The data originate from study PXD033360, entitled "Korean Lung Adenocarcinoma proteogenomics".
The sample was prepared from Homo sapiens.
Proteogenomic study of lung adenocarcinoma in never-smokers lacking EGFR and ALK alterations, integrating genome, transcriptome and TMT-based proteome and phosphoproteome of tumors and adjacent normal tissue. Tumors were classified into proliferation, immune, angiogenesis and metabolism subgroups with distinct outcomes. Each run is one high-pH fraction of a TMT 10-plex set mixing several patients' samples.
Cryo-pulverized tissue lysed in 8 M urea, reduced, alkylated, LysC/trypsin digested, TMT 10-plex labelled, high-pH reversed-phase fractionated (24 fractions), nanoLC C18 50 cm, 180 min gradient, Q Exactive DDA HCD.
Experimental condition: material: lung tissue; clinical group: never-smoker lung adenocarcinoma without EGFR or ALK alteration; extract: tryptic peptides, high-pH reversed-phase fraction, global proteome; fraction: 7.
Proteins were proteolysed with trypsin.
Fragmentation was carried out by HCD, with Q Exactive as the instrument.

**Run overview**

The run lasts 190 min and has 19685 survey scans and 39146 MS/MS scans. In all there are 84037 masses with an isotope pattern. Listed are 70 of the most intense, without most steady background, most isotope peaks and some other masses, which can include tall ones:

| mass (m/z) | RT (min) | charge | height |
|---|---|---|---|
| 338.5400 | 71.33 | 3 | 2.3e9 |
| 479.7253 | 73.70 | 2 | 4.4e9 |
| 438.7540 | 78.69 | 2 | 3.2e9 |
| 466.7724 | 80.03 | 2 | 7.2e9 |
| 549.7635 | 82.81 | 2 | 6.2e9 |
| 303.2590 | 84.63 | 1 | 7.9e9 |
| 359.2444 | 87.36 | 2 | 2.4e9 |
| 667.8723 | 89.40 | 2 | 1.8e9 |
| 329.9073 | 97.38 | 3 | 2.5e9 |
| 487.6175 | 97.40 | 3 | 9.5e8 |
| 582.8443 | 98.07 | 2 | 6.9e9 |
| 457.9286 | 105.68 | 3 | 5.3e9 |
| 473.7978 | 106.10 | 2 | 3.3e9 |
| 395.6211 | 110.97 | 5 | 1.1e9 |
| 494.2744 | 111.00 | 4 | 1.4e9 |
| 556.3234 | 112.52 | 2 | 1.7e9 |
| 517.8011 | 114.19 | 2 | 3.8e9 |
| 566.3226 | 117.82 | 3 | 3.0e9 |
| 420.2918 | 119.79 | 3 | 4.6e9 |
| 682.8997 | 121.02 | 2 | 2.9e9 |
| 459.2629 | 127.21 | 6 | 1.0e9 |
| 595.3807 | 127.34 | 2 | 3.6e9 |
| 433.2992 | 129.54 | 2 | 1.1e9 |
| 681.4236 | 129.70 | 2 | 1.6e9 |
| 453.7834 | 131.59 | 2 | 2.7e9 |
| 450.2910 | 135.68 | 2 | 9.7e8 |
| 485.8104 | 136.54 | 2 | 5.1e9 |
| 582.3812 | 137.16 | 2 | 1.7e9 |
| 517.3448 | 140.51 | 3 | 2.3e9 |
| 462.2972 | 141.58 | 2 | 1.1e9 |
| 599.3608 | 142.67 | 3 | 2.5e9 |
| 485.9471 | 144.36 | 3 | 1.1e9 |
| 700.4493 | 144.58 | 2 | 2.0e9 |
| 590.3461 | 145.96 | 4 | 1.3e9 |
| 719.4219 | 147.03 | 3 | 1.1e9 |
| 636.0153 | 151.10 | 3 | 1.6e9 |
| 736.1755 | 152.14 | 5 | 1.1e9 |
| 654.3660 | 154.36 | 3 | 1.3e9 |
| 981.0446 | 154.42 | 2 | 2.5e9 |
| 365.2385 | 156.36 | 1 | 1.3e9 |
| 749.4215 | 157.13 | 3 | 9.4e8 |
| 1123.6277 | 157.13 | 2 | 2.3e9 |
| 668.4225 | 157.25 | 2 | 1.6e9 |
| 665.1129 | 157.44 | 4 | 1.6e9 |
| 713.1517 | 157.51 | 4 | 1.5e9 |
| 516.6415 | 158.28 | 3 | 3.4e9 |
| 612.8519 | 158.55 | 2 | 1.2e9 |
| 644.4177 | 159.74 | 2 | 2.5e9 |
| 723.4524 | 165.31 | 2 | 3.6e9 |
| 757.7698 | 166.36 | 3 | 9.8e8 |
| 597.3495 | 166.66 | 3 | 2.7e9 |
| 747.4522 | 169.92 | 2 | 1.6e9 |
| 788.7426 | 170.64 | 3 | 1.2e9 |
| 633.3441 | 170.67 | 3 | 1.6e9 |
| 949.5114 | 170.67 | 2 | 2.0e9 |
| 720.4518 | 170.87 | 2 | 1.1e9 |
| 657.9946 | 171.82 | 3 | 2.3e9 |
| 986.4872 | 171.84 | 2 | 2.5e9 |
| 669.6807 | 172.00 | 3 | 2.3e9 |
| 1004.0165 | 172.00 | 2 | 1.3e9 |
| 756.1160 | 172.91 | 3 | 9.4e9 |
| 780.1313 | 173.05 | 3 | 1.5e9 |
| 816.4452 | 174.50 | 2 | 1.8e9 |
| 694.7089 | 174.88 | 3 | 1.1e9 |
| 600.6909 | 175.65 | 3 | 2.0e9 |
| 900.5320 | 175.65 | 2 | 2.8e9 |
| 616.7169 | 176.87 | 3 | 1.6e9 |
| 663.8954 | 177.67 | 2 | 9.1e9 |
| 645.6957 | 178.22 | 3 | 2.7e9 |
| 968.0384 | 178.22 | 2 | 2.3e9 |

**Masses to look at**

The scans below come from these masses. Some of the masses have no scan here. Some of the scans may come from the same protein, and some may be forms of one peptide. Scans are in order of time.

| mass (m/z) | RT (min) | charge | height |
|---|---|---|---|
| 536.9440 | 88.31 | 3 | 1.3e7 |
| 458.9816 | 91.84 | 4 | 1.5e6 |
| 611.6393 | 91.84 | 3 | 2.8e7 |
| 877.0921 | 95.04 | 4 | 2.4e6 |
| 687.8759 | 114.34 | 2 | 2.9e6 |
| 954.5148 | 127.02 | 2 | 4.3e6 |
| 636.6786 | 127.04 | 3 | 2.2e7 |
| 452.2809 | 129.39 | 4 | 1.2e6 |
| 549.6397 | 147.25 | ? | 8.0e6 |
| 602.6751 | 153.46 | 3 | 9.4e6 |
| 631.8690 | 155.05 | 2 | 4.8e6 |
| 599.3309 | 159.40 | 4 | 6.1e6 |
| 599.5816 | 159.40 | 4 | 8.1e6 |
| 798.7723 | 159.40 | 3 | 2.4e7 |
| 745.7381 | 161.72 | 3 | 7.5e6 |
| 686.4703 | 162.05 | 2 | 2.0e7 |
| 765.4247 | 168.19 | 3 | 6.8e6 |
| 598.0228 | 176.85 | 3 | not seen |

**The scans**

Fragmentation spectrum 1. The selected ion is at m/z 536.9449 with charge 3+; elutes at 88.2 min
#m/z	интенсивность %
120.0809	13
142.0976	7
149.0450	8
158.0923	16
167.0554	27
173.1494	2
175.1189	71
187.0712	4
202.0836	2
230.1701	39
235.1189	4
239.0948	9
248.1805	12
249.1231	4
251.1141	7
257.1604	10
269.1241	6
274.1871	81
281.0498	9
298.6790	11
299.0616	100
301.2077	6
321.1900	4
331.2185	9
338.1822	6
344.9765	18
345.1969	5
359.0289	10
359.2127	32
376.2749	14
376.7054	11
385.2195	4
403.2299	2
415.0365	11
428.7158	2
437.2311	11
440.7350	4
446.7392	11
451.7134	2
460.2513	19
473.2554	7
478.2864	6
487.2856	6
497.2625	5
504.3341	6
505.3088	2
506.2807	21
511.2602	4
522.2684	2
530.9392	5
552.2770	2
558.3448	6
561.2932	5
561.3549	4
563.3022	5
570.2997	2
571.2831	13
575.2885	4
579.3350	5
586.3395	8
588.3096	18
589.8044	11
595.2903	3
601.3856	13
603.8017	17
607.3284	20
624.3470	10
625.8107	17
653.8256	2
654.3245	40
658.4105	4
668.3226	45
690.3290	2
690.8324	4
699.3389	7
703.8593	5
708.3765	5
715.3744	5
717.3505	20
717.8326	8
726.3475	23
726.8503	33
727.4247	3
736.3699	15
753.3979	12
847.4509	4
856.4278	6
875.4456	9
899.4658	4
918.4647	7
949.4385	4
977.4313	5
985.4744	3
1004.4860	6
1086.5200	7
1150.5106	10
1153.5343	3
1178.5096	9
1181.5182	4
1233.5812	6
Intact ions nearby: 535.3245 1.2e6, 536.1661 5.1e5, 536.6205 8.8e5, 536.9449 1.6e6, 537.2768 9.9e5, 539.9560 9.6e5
Marked peaks: y1 = 175.1189; y2 = 274.1871; y3 = 403.2299; y4 = 460.2513; y5 = 588.3096; y6 = 717.3505; y7^2 = 437.2311; y9^2 = 552.2770; y10^2 = 625.8107; b1 = 359.2127; b2 = 506.2807; b3 = 607.3284; b4 = 736.3699; b5^2 = 446.7392; b6^2 = 511.2602; b7^2 = 575.2885; b8^2 = 603.8017; b9^2 = 668.3226; y1-NH3 = 158.0923; y2-NH3 = 257.1604; y3-H2O = 385.2195; y5-H2O = 570.2997; y5-NH3 = 571.2831; y6-H2O = 699.3389; y7-NH3 = 856.4278; y7-NH3^2 = 428.7158; y8-NH3 = 985.4744; y9-NH3 = 1086.5200; y10-NH3 = 1233.5812; b5-NH3 = 875.4456; b6-NH3 = 1004.4860; b8-NH3^2 = 595.2903; a1 = 331.2185; a2 = 478.2864; a3 = 579.3350; a4 = 708.3765; p-H2O^3 = 530.9392; int. GE = 187.0712; int. FT = 249.1231; F immonium = 120.0809; cleaved tag = 230.1701
Peptide call: [+229.1629]-EFTEREQGEVR [firm]

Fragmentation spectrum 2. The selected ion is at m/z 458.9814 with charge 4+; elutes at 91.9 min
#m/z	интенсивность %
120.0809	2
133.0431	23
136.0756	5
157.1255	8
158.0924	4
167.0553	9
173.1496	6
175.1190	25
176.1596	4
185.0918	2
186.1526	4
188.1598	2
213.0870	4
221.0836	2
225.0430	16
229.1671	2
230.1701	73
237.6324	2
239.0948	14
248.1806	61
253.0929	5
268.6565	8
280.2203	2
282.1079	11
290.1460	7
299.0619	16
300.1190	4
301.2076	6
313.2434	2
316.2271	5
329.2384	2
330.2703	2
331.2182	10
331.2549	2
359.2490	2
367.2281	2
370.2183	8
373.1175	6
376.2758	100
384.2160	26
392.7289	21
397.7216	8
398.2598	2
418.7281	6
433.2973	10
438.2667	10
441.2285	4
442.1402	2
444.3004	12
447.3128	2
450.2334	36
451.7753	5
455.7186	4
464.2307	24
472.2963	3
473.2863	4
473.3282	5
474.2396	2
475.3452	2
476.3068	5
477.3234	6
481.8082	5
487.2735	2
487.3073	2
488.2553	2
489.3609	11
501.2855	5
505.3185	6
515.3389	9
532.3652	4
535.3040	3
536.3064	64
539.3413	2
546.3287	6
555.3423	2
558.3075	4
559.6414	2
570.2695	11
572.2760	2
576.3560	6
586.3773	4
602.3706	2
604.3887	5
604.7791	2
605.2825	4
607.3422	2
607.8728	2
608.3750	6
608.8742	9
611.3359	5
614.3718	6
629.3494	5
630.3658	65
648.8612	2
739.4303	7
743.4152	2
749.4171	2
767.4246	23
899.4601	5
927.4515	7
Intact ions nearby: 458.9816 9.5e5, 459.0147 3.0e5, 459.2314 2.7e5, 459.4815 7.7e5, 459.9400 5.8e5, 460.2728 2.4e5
Marked peaks: y1 = 376.2758; y2 = 536.3064; y2^2 = 268.6565; y3 = 607.3422; b1 = 331.2182; b2 = 444.3004; b3 = 515.3389; b4 = 630.3658; b5 = 767.4246; b5^2 = 384.2160; b6 = 927.4515; b6^2 = 464.2307; b8^2 = 570.2695; y1-NH3 = 359.2490; b5-H2O = 749.4171; b9-H2O^2 = 604.7791; a4 = 602.3706; a5 = 739.4303; a6 = 899.4601; int. PDS-H2O = 282.1079; int. PDS = 300.1190; int. C[+57.0215]PD = 373.1175; C(cam) immonium = 133.0431; cleaved tag = 230.1701
Peptide call: [+229.1629]-TIADHC[+57.0215]PDSAC[+57.0215]K[+229.1629] [firm]

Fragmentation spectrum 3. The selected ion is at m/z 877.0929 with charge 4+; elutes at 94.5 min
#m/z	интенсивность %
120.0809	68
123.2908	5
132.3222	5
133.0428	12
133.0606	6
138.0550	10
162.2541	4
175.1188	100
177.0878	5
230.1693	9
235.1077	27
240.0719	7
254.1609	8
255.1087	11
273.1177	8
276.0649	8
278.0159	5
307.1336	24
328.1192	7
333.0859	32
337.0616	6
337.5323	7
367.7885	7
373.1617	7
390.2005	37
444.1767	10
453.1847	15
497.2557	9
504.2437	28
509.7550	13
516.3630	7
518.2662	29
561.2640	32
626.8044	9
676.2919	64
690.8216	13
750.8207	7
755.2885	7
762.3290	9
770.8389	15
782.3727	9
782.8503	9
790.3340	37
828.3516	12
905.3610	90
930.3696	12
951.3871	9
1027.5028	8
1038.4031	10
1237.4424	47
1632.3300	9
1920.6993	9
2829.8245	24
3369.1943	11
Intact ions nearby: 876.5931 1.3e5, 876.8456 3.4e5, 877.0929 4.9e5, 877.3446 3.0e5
Marked peaks: y1 = 175.1188; b1 = 390.2005; b2 = 504.2437; b3 = 561.2640; b4 = 676.2919; b5 = 790.3340; b6 = 905.3610; b9 = 1237.4424; y2-NH3 = 273.1177; y6-H2O = 782.3727; y8-H2O^2 = 518.2662; y11-H2O^2 = 690.8216; y12-H2O^2 = 770.8389; y13-H2O^2 = 828.3516; int. FS = 235.1077; int. PR = 254.1609; int. DC[+57.0215] = 276.0649; int. DC[+57.0215]G = 333.0859; F immonium = 120.0809; C(cam) immonium = 133.0428; cleaved tag = 230.1693
Peptide call: [+229.1629]-C[+57.0215]NGDNDC[+57.0215]GDFSDEDDC[+57.0215]ESEPRPPC[+57.0215]RDR as its M+2 isotope [good]

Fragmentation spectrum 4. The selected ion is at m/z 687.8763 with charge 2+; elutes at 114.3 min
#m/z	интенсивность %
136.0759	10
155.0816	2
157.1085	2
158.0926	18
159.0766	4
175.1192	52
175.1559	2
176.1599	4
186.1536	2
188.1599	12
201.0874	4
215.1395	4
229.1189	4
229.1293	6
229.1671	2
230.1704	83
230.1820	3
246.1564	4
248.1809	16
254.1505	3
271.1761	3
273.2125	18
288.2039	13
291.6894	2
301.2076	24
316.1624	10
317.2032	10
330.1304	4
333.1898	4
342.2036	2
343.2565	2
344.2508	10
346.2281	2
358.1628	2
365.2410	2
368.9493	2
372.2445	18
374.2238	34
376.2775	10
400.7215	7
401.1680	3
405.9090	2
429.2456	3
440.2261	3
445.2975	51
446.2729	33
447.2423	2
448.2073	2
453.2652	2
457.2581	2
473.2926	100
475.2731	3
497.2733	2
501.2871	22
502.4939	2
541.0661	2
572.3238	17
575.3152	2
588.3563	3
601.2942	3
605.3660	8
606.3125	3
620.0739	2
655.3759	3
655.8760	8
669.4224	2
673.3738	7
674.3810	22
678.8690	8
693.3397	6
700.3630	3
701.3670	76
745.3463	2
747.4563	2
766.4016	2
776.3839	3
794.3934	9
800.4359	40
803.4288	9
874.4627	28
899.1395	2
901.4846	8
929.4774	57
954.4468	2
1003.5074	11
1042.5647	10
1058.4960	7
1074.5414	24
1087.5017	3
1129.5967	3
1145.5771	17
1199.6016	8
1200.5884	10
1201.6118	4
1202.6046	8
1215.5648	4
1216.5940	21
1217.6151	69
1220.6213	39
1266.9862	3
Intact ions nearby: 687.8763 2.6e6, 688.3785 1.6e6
Marked peaks: y1 = 175.1192; y2 = 246.1564; y3 = 333.1898; y4 = 446.2729; y5 = 575.3152; y6 = 674.3810; y7 = 803.4288; y8 = 874.4627; y9 = 1003.5074; y10 = 1074.5414; b1 = 301.2076; b2 = 372.2445; b3 = 501.2871; b4 = 572.3238; b5 = 701.3670; b6 = 800.4359; b7 = 929.4774; b8 = 1042.5647; b9 = 1129.5967; y1-H2O = 157.1085; y1-NH3 = 158.0926; y2-NH3 = 229.1293; y3-NH3 = 316.1624; y4-NH3 = 429.2456; a1 = 273.2125; a2 = 344.2508; a3 = 473.2926; a5 = 673.3738; a7 = 901.4846; p-H2O^2 = 678.8690; int. SA = 159.0766; int. AE = 201.0874; int. EV = 229.1189; int. EAE = 330.1304; int. VEL = 342.2036; int. EVE = 358.1628; int. AEAE = 401.1680; cleaved tag = 230.1704
Peptide call: [+229.1629]-AAEAEVELSAR [firm]

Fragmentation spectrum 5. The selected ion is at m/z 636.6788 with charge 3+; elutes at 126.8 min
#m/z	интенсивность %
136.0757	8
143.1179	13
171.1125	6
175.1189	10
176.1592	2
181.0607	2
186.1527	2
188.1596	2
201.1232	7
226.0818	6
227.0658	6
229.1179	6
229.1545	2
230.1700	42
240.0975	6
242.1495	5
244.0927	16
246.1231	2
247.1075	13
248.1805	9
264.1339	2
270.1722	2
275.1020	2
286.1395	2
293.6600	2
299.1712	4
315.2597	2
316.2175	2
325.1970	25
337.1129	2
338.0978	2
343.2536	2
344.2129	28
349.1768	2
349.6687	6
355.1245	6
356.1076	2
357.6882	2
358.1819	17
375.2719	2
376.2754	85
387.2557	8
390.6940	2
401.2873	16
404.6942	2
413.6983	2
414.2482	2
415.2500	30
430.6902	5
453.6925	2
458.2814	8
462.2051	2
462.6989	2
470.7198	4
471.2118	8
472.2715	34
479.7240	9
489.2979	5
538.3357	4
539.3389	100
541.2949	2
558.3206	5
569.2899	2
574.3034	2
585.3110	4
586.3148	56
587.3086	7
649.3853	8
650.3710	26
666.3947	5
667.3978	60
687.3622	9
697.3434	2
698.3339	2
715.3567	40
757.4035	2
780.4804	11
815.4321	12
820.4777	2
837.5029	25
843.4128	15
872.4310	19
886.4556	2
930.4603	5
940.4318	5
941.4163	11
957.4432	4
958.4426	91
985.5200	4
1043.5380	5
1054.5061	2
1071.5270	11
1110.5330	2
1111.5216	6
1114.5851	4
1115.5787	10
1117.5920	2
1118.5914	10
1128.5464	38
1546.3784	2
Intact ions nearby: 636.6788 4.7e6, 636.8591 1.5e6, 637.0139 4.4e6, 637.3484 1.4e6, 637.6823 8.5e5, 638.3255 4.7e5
Marked peaks: y1 = 376.2754; y2 = 539.3389; y2^2 = 270.1722; y3 = 667.3978; y4 = 780.4804; y5 = 837.5029; b1 = 344.2129; b2 = 415.2500; b3 = 472.2715; b4 = 586.3148; b5 = 715.3567; b6 = 843.4128; b7 = 958.4426; b8 = 1071.5270; b9 = 1128.5464; y3-H2O = 649.3853; y3-NH3 = 650.3710; y5-NH3 = 820.4777; b4-NH3 = 569.2899; b5-H2O = 697.3434; b5-NH3 = 698.3339; b7-H2O = 940.4318; b7-NH3 = 941.4163; b8-NH3 = 1054.5061; b9-H2O = 1110.5330; b9-NH3 = 1111.5216; a1 = 316.2175; a2 = 387.2557; a4 = 558.3206; a5 = 687.3622; a8 = 1043.5380; int. LG-CO = 143.1179; int. LG = 171.1125; int. DL-CO = 201.1232; int. NE-H2O = 226.0818; int. DL = 229.1179; int. IQ = 242.1495; int. NE = 244.0927; int. DLG = 286.1395; int. GIQ = 299.1712; Y immonium = 136.0757; cleaved tag = 230.1700
Peptide call: [+229.1629]-NAGNEQDLGIQYK[+229.1629] [firm]

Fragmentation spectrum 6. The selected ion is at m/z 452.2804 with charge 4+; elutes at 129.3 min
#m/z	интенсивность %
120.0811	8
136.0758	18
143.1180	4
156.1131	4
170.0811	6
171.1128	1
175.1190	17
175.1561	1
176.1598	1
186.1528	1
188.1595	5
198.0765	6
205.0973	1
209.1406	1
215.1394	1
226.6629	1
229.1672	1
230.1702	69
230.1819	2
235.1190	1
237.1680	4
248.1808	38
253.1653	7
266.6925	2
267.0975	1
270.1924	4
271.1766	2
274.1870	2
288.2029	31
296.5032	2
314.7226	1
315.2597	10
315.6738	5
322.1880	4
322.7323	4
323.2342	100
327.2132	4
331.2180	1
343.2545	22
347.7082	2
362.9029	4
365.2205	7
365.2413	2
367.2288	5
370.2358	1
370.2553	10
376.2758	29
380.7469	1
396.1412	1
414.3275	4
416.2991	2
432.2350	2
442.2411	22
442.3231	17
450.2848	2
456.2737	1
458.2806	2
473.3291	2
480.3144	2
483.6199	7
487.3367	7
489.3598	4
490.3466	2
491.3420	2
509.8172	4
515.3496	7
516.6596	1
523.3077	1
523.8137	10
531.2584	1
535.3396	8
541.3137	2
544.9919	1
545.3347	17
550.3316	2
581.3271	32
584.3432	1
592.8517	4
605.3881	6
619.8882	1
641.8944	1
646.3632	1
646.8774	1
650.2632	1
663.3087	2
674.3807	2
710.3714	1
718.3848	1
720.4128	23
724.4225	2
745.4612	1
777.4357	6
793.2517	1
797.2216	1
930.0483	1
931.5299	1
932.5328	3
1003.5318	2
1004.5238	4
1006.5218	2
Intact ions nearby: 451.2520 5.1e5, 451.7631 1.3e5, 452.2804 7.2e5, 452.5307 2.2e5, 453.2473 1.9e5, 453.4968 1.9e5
Marked peaks: y1 = 376.2758; y2^2 = 266.6925; y3^2 = 323.2342; y4^2 = 380.7469; y7^3 = 362.9029; b1 = 343.2545; b2 = 442.3231; b3 = 605.3881; b4 = 720.4128; b5 = 777.4357; b7^2 = 523.8137; b8^2 = 581.3271; y3-NH3^2 = 314.7226; y5-NH3^2 = 450.2848; y7-NH3^2 = 535.3396; y8-NH3^2 = 592.8517; y9-NH3^2 = 674.3807; a1 = 315.2597; a2 = 414.3275; int. GI-CO = 143.1180; int. GI = 171.1128; int. IR = 270.1924; int. GIR = 327.2132; int. DGIR = 442.2411; Y immonium = 136.0758; cleaved tag = 230.1702
Peptide call: [+229.1629]-LVYDGIRDIRK[+229.1629] [firm]

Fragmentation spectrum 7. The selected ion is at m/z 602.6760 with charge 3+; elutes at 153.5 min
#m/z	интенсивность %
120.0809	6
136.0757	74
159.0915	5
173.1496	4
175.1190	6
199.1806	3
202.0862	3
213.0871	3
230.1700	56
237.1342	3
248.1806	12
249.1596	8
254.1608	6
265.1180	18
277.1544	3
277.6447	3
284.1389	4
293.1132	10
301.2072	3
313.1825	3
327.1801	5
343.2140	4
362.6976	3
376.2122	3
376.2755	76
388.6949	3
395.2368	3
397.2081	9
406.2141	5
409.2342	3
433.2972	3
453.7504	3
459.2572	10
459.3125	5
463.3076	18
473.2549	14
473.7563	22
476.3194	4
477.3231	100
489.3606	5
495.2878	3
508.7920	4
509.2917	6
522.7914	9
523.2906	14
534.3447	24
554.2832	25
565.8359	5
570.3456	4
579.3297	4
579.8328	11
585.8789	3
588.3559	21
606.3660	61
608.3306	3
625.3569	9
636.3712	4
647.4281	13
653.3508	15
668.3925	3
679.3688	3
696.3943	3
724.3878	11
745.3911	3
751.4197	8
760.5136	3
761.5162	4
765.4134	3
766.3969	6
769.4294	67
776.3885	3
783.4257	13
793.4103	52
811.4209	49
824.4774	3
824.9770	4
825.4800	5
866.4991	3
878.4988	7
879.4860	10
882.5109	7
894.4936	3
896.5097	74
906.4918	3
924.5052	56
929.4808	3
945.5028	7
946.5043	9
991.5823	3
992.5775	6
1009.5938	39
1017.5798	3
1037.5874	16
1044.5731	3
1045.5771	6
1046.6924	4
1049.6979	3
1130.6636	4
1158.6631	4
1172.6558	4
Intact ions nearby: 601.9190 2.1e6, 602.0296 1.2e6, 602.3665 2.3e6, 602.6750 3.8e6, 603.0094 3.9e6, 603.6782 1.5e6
Marked peaks: y1 = 376.2755; y2 = 477.3231; y3 = 606.3660; y4 = 769.4294; y5 = 882.5109; b2 = 254.1608; b4 = 554.2832; b4^2 = 277.6447; b5 = 653.3508; b5^2 = 327.1801; b6 = 724.3878; b6^2 = 362.6976; b7 = 811.4209; b7^2 = 406.2141; b8 = 924.5052; b9 = 1037.5874; y2-H2O = 459.3125; y3-H2O = 588.3559; y4-H2O = 751.4197; y4-H2O^2 = 376.2122; b2-NH3 = 237.1342; b7-H2O = 793.4103; b7-H2O^2 = 397.2081; b8-H2O = 906.4918; b8-H2O^2 = 453.7504; a5 = 625.3569; a6 = 696.3943; a7 = 783.4257; a8 = 896.5097; a9 = 1009.5938; int. IY-CO = 249.1596; int. YE-CO = 265.1180; int. IY = 277.1544; int. PW = 284.1389; int. YE = 293.1132; Y immonium = 136.0757; W immonium = 159.0915; cleaved tag = 230.1700
Peptide call: RPWNVASLIYETK[+229.1629] [firm]

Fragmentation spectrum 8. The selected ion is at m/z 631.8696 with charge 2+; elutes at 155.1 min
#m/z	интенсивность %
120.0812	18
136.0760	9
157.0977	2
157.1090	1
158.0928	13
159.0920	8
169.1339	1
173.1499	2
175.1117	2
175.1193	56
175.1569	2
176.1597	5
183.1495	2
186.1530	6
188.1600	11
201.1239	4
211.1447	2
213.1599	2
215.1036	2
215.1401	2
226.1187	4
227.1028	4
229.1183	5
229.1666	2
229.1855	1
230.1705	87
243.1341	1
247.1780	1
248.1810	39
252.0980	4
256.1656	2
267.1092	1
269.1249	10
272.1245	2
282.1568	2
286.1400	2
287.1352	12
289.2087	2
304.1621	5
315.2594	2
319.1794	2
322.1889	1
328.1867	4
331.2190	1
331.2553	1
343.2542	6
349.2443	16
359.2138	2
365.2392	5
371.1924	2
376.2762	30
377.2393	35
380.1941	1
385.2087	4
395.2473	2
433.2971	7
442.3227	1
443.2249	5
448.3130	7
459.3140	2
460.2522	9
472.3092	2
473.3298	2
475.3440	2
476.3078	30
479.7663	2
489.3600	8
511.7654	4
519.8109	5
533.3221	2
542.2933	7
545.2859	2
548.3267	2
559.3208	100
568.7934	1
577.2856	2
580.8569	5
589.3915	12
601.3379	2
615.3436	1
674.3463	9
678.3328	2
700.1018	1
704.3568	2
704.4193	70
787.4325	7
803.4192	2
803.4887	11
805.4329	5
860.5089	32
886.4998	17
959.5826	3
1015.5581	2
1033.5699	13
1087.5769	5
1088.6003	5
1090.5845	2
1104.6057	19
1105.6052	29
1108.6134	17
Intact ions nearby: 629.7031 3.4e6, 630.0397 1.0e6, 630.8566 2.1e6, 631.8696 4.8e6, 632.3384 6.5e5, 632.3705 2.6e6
Marked peaks: y1 = 175.1193; y2 = 304.1621; y4 = 460.2522; y5 = 559.3208; y6 = 674.3463; y7 = 787.4325; y8 = 886.4998; b1 = 377.2393; b2 = 476.3078; b3 = 589.3915; b4 = 704.4193; b5 = 803.4887; b6 = 860.5089; b7 = 959.5826; y1-H2O = 157.1090; y1-NH3 = 158.0928; y2-NH3 = 287.1352; y4-NH3 = 443.2249; y5-NH3 = 542.2933; a1 = 349.2443; a2 = 448.3130; int. VG = 157.0977; int. ID-CO = 201.1239; int. VI = 213.1599; int. DV = 215.1036; int. ID = 229.1183; int. VGV = 256.1656; int. DVG = 272.1245; int. GVE = 286.1400; int. VID = 328.1867; int. DVGV = 371.1924; int. IDVG = 385.2087; F immonium = 120.0812; cleaved tag = 230.1705
Peptide call: [+229.1629]-FVIDVGVER [firm]

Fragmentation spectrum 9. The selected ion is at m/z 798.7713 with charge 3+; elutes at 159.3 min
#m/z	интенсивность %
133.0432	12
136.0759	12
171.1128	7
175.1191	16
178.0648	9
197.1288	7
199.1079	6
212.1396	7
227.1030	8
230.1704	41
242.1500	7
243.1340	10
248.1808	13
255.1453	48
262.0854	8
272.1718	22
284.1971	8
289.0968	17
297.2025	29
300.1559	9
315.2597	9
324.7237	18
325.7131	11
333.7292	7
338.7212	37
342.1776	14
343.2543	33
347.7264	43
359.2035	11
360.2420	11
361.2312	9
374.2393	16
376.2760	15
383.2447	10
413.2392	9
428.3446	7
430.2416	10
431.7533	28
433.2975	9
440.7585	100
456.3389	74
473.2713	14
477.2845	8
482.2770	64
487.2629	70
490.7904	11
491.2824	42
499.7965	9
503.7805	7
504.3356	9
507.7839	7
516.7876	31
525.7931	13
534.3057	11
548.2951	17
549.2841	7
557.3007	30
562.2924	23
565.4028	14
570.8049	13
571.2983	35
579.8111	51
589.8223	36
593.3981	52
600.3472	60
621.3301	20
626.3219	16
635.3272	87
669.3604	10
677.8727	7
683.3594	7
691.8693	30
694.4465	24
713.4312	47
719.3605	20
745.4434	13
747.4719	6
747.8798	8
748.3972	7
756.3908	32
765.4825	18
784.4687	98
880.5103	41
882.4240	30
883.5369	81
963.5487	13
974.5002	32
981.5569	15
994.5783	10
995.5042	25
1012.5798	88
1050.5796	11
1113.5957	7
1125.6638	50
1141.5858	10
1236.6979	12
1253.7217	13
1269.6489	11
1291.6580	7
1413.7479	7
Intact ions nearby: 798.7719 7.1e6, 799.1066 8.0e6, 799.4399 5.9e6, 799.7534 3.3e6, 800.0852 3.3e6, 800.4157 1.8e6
Marked peaks: y1 = 175.1191; y2 = 272.1718; y3 = 359.2035; y4 = 430.2416; y5 = 487.2629; y6 = 600.3472; y7 = 713.4312; y8 = 784.4687; y9 = 883.5369; y10 = 1012.5798; y11 = 1125.6638; y12 = 1253.7217; y13 = 1413.7479; b1 = 343.2543; b2 = 456.3389; b3 = 593.3981; b3^2 = 297.2025; b4 = 694.4465; b4^2 = 347.7264; b5 = 765.4825; b5^2 = 383.2447; b6 = 880.5103; b6^2 = 440.7585; b7 = 981.5569; b7^2 = 491.2824; b8 = 1141.5858; b8^2 = 571.2983; b9 = 1269.6489; b9^2 = 635.3272; b10^2 = 691.8693; b11^2 = 756.3908; y2-NH3 = 255.1453; y3-NH3 = 342.1776; y10-H2O = 994.5783; y12-NH3 = 1236.6979; b4-H2O^2 = 338.7212; b5-H2O = 747.4719; b5-H2O^2 = 374.2393; b6-H2O^2 = 431.7533; b7-H2O = 963.5487; b7-H2O^2 = 482.2770; b8-H2O^2 = 562.2924; b9-H2O^2 = 626.3219; b10-NH3^2 = 683.3594; b11-NH3^2 = 747.8798; a1 = 315.2597; a2 = 428.3446; a3 = 565.4028; a8 = 1113.5957; int. VA = 171.1128; int. QL = 242.1500; int. LE = 243.1340; int. TC[+57.0215] = 262.0854; int. VAL = 284.1971; int. C[+57.0215]Q = 289.0968; int. EVA = 300.1559; int. LEVA = 413.2392; C(cam) immonium = 133.0432; cleaved tag = 230.1704
Peptide call: [+229.1629]-LLHTADTC[+57.0215]QLEVALIGASPR [firm]

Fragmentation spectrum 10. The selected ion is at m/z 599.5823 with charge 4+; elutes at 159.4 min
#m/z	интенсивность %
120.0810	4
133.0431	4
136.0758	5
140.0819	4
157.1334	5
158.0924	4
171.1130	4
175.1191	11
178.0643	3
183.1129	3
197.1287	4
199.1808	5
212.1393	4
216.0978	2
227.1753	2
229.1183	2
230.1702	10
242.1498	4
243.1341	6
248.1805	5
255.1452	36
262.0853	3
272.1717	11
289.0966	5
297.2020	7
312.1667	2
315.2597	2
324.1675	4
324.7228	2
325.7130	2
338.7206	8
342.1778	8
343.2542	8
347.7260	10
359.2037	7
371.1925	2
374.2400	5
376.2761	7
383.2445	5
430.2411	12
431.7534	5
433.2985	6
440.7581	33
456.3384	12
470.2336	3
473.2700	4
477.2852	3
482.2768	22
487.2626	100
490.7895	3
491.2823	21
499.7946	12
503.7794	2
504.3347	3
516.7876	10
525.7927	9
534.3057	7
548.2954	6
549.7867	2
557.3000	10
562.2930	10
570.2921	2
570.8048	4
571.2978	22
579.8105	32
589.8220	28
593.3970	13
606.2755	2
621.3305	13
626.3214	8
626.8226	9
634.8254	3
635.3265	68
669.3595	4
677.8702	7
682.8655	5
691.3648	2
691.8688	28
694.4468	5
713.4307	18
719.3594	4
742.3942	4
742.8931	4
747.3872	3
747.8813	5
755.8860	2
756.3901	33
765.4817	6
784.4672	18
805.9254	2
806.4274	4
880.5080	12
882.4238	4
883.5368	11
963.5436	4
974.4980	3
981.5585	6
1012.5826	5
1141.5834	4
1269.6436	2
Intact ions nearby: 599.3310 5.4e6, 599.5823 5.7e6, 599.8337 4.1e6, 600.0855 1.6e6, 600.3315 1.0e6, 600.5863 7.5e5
Marked peaks: y1 = 175.1191; y2 = 272.1717; y3 = 359.2037; y4 = 430.2411; y5 = 487.2626; y7 = 713.4307; y8 = 784.4672; y9 = 883.5368; y10 = 1012.5826; b1 = 343.2542; b2 = 456.3384; b3 = 593.3970; b3^2 = 297.2020; b4 = 694.4468; b4^2 = 347.7260; b5 = 765.4817; b5^2 = 383.2445; b6 = 880.5080; b6^2 = 440.7581; b7 = 981.5585; b7^2 = 491.2823; b8 = 1141.5834; b8^2 = 571.2978; b9 = 1269.6436; b9^2 = 635.3265; b10^2 = 691.8688; b11^2 = 756.3901; b12^2 = 805.9254; y1-NH3 = 158.0924; y2-NH3 = 255.1452; y3-NH3 = 342.1778; y5-NH3 = 470.2336; b4-H2O^2 = 338.7206; b5-H2O^2 = 374.2400; b6-H2O^2 = 431.7534; b7-H2O = 963.5436; b7-H2O^2 = 482.2768; b8-H2O^2 = 562.2930; b9-H2O^2 = 626.3214; b10-H2O^2 = 682.8655; b11-H2O^2 = 747.3872; b11-NH3^2 = 747.8813; a1 = 315.2597; int. VA = 171.1130; int. LI-CO = 199.1808; int. GAS = 216.0978; int. LI = 227.1753; int. EV = 229.1183; int. QL = 242.1498; int. LE = 243.1341; int. TC[+57.0215] = 262.0853; int. C[+57.0215]Q = 289.0966; int. QLE = 371.1925; C(cam) immonium = 133.0431; cleaved tag = 230.1702; b9-H2O^2 M+1 = 626.8226; b12^2 M+1 = 806.4274
Peptide call: [+229.1629]-LLHTADTC[+57.0215]QLEVALIGASPR as its M+1 isotope [firm]

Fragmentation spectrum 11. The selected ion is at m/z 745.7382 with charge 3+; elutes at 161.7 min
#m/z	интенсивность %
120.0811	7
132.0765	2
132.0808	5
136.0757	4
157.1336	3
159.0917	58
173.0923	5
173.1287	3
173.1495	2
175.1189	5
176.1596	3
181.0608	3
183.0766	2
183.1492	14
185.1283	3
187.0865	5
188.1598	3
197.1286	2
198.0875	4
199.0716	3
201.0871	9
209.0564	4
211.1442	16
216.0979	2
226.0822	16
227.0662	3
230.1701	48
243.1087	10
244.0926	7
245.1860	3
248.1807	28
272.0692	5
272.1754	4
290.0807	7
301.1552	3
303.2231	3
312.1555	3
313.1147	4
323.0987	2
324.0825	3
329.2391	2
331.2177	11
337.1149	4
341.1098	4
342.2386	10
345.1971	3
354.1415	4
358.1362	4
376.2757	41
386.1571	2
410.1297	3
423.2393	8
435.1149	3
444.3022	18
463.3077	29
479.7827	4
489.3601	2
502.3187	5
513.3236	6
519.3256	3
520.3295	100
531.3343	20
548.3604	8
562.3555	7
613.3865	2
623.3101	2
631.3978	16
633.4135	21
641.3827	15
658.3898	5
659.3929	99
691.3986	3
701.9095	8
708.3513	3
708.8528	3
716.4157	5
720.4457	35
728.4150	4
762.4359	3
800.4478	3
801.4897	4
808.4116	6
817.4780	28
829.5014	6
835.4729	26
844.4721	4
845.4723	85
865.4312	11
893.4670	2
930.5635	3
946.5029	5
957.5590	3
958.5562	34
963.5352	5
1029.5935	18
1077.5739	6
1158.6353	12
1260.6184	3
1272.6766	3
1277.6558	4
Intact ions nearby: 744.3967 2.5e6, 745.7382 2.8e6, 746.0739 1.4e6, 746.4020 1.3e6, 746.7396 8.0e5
Marked peaks: y1 = 376.2757; y2 = 463.3077; y3 = 520.3295; y4 = 633.4135; y5 = 720.4457; y6 = 835.4729; y7 = 963.5352; y8 = 1077.5739; y10 = 1277.6558; b1 = 331.2177; b2 = 444.3022; b3 = 531.3343; b4 = 659.3929; b5 = 845.4723; b6 = 958.5562; b7 = 1029.5935; b8 = 1158.6353; b9 = 1272.6766; y3-H2O = 502.3187; y7-NH3 = 946.5029; y10-NH3 = 1260.6184; b3-H2O = 513.3236; b4-H2O = 641.3827; a1 = 303.2231; a4 = 631.3978; a5 = 817.4780; a6 = 930.5635; int. IA-CO = 157.1336; int. AE-CO = 173.0923; int. AE-H2O = 183.0766; int. IA = 185.1283; int. SQ-H2O = 198.0875; int. AE = 201.0871; int. SQ = 216.0979; int. EN-H2O = 226.0822; int. NQ = 243.1087; int. EN = 244.0926; int. NQD = 358.1362; W immonium = 159.0917; cleaved tag = 230.1701
Peptide call: [+229.1629]-TLSQWIAENQDSLGSK[+229.1629] [firm]

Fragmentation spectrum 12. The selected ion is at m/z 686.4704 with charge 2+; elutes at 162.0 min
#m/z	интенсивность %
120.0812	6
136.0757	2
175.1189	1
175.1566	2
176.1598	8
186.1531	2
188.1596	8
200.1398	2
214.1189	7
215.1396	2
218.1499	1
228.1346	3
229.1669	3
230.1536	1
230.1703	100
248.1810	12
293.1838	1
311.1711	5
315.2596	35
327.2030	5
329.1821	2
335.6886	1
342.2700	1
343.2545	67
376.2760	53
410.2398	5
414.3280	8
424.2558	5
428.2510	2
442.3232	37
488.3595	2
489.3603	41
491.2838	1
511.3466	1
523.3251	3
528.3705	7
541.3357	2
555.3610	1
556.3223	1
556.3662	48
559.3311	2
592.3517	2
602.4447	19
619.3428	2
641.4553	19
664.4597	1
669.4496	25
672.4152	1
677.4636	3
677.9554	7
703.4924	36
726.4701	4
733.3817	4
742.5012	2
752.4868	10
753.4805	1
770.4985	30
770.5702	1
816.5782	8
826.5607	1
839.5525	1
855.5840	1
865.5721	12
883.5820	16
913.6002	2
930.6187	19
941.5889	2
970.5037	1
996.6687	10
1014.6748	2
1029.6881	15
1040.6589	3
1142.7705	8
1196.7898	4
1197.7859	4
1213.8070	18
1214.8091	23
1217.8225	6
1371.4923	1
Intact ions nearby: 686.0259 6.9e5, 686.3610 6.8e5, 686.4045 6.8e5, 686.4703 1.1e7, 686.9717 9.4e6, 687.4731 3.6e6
Marked peaks: y1 = 376.2760; y2 = 489.3603; y3 = 602.4447; y4 = 703.4924; y5 = 816.5782; y6 = 930.6187; y7 = 1029.6881; b1 = 343.2545; b2 = 442.3232; b3 = 556.3662; b4 = 669.4496; b5 = 770.4985; b6 = 883.5820; b7 = 996.6687; y6-NH3 = 913.6002; b5-H2O = 752.4868; b6-H2O = 865.5721; a1 = 315.2596; a2 = 414.3280; a3 = 528.3705; a4 = 641.4553; a5 = 742.5012; a6 = 855.5840; p-H2O^2 = 677.4636; p-NH3^2 = 677.9554; int. NI-CO = 200.1398; int. VN = 214.1189; int. IT = 215.1396; int. NI = 228.1346; int. NIT-H2O = 311.1711; int. VNI = 327.2030; int. NIT = 329.1821; int. VNIT = 428.2510; cleaved tag = 230.1703
Peptide call: [+229.1629]-LVNITIIK[+229.1629] [good] or [+229.1629]-IVNITILK[+229.1629] [speculative]
I/L variants: identical fragment masses.

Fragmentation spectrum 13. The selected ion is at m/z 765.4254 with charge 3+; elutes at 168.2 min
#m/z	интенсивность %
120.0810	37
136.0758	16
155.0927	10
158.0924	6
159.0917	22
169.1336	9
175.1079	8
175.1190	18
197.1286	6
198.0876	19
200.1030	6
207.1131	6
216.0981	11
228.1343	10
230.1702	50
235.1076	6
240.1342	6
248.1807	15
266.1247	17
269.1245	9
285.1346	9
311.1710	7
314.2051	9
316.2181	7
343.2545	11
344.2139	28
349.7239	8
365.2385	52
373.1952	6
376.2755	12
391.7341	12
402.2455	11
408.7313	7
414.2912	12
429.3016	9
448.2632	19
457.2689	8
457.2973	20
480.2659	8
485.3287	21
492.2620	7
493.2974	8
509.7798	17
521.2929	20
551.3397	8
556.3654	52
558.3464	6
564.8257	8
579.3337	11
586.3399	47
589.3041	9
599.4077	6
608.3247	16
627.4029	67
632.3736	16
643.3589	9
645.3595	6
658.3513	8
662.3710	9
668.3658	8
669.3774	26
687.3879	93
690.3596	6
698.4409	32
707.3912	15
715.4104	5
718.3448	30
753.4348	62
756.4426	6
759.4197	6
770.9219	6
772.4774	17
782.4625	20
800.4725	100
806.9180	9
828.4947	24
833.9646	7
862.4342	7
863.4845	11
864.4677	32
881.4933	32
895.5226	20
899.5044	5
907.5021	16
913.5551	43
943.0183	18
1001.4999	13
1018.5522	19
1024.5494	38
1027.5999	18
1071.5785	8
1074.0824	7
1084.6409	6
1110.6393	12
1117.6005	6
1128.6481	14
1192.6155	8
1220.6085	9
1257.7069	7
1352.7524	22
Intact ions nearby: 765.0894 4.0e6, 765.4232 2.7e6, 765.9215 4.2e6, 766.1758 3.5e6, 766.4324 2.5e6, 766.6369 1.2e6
Marked peaks: no assignments
Peptide call: none found

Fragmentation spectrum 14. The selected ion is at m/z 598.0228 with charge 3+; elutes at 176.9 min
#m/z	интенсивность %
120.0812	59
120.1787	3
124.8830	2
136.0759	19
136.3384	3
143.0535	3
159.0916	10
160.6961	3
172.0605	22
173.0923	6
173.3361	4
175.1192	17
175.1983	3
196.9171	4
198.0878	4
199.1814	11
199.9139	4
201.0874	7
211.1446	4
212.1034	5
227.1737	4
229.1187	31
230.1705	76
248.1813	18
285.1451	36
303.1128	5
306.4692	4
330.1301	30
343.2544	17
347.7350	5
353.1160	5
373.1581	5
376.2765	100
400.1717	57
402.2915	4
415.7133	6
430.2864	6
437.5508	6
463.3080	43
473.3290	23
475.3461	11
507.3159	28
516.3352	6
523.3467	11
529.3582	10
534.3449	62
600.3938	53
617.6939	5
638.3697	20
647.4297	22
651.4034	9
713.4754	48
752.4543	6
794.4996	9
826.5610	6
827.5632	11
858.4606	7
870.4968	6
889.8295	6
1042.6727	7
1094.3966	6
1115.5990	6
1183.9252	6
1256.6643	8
Marked peaks: no assignments
Peptide call: unknown

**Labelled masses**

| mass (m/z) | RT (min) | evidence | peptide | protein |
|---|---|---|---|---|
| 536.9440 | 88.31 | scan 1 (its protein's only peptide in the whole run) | [+229.1629]-EFTEREQGEVR | UCHL1 (rests on one peptide) |
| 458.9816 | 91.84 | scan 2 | [+229.1629]-TIADHC[+57.0215]PDSAC[+57.0215]K[+229.1629] | CTNNA1 |
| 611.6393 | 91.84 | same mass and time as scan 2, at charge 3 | [+229.1629]-TIADHC[+57.0215]PDSAC[+57.0215]K[+229.1629] | CTNNA1 |
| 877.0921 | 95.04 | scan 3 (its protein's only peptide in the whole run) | [+229.1629]-C[+57.0215]NGDNDC[+57.0215]GDFSDEDDC[+57.0215]ESEPRPPC[+57.0215]RDR as its M+2 isotope | C9 (rests on one peptide) |
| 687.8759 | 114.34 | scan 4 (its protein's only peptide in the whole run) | [+229.1629]-AAEAEVELSAR | ALDH16A1 (rests on one peptide) |
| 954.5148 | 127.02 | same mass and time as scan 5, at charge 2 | [+229.1629]-NAGNEQDLGIQYK[+229.1629] | CTNNA1 |
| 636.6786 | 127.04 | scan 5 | [+229.1629]-NAGNEQDLGIQYK[+229.1629] | CTNNA1 |
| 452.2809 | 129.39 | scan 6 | [+229.1629]-LVYDGIRDIRK[+229.1629] | CTNNA1 |
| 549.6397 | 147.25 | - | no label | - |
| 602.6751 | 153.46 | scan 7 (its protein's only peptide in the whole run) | RPWNVASLIYETK[+229.1629] | C9 (rests on one peptide) |
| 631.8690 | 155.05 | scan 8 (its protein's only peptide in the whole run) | [+229.1629]-FVIDVGVER | DHX32 (rests on one peptide) |
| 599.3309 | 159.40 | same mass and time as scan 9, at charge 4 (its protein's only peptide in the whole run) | [+229.1629]-LLHTADTC[+57.0215]QLEVALIGASPR | GLMP (rests on one peptide) |
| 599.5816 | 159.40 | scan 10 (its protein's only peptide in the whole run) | [+229.1629]-LLHTADTC[+57.0215]QLEVALIGASPR as its M+1 isotope | GLMP (rests on one peptide) |
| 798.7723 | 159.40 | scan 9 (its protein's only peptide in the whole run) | [+229.1629]-LLHTADTC[+57.0215]QLEVALIGASPR | GLMP (rests on one peptide) |
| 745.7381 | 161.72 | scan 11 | [+229.1629]-TLSQWIAENQDSLGSK[+229.1629] | MPI |
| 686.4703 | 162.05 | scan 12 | [+229.1629]-LVNITIIK[+229.1629] | ITGB4 (or a close relative) |
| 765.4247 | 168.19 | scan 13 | no label | - |
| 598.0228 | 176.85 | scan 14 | no label | - |

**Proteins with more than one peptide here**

- Scans 2, 5 and 6: 3 peptides of Catenin alpha-1 (CTNNA1, P35221). These scans cover residues 166-178, 617-627 and 762-773 of its 906 residues.
- Scans 3 and 7: 2 peptides of Complement component C9 (C9, P02748). These scans cover residues 119-145 and 195-207 of its 559 residues.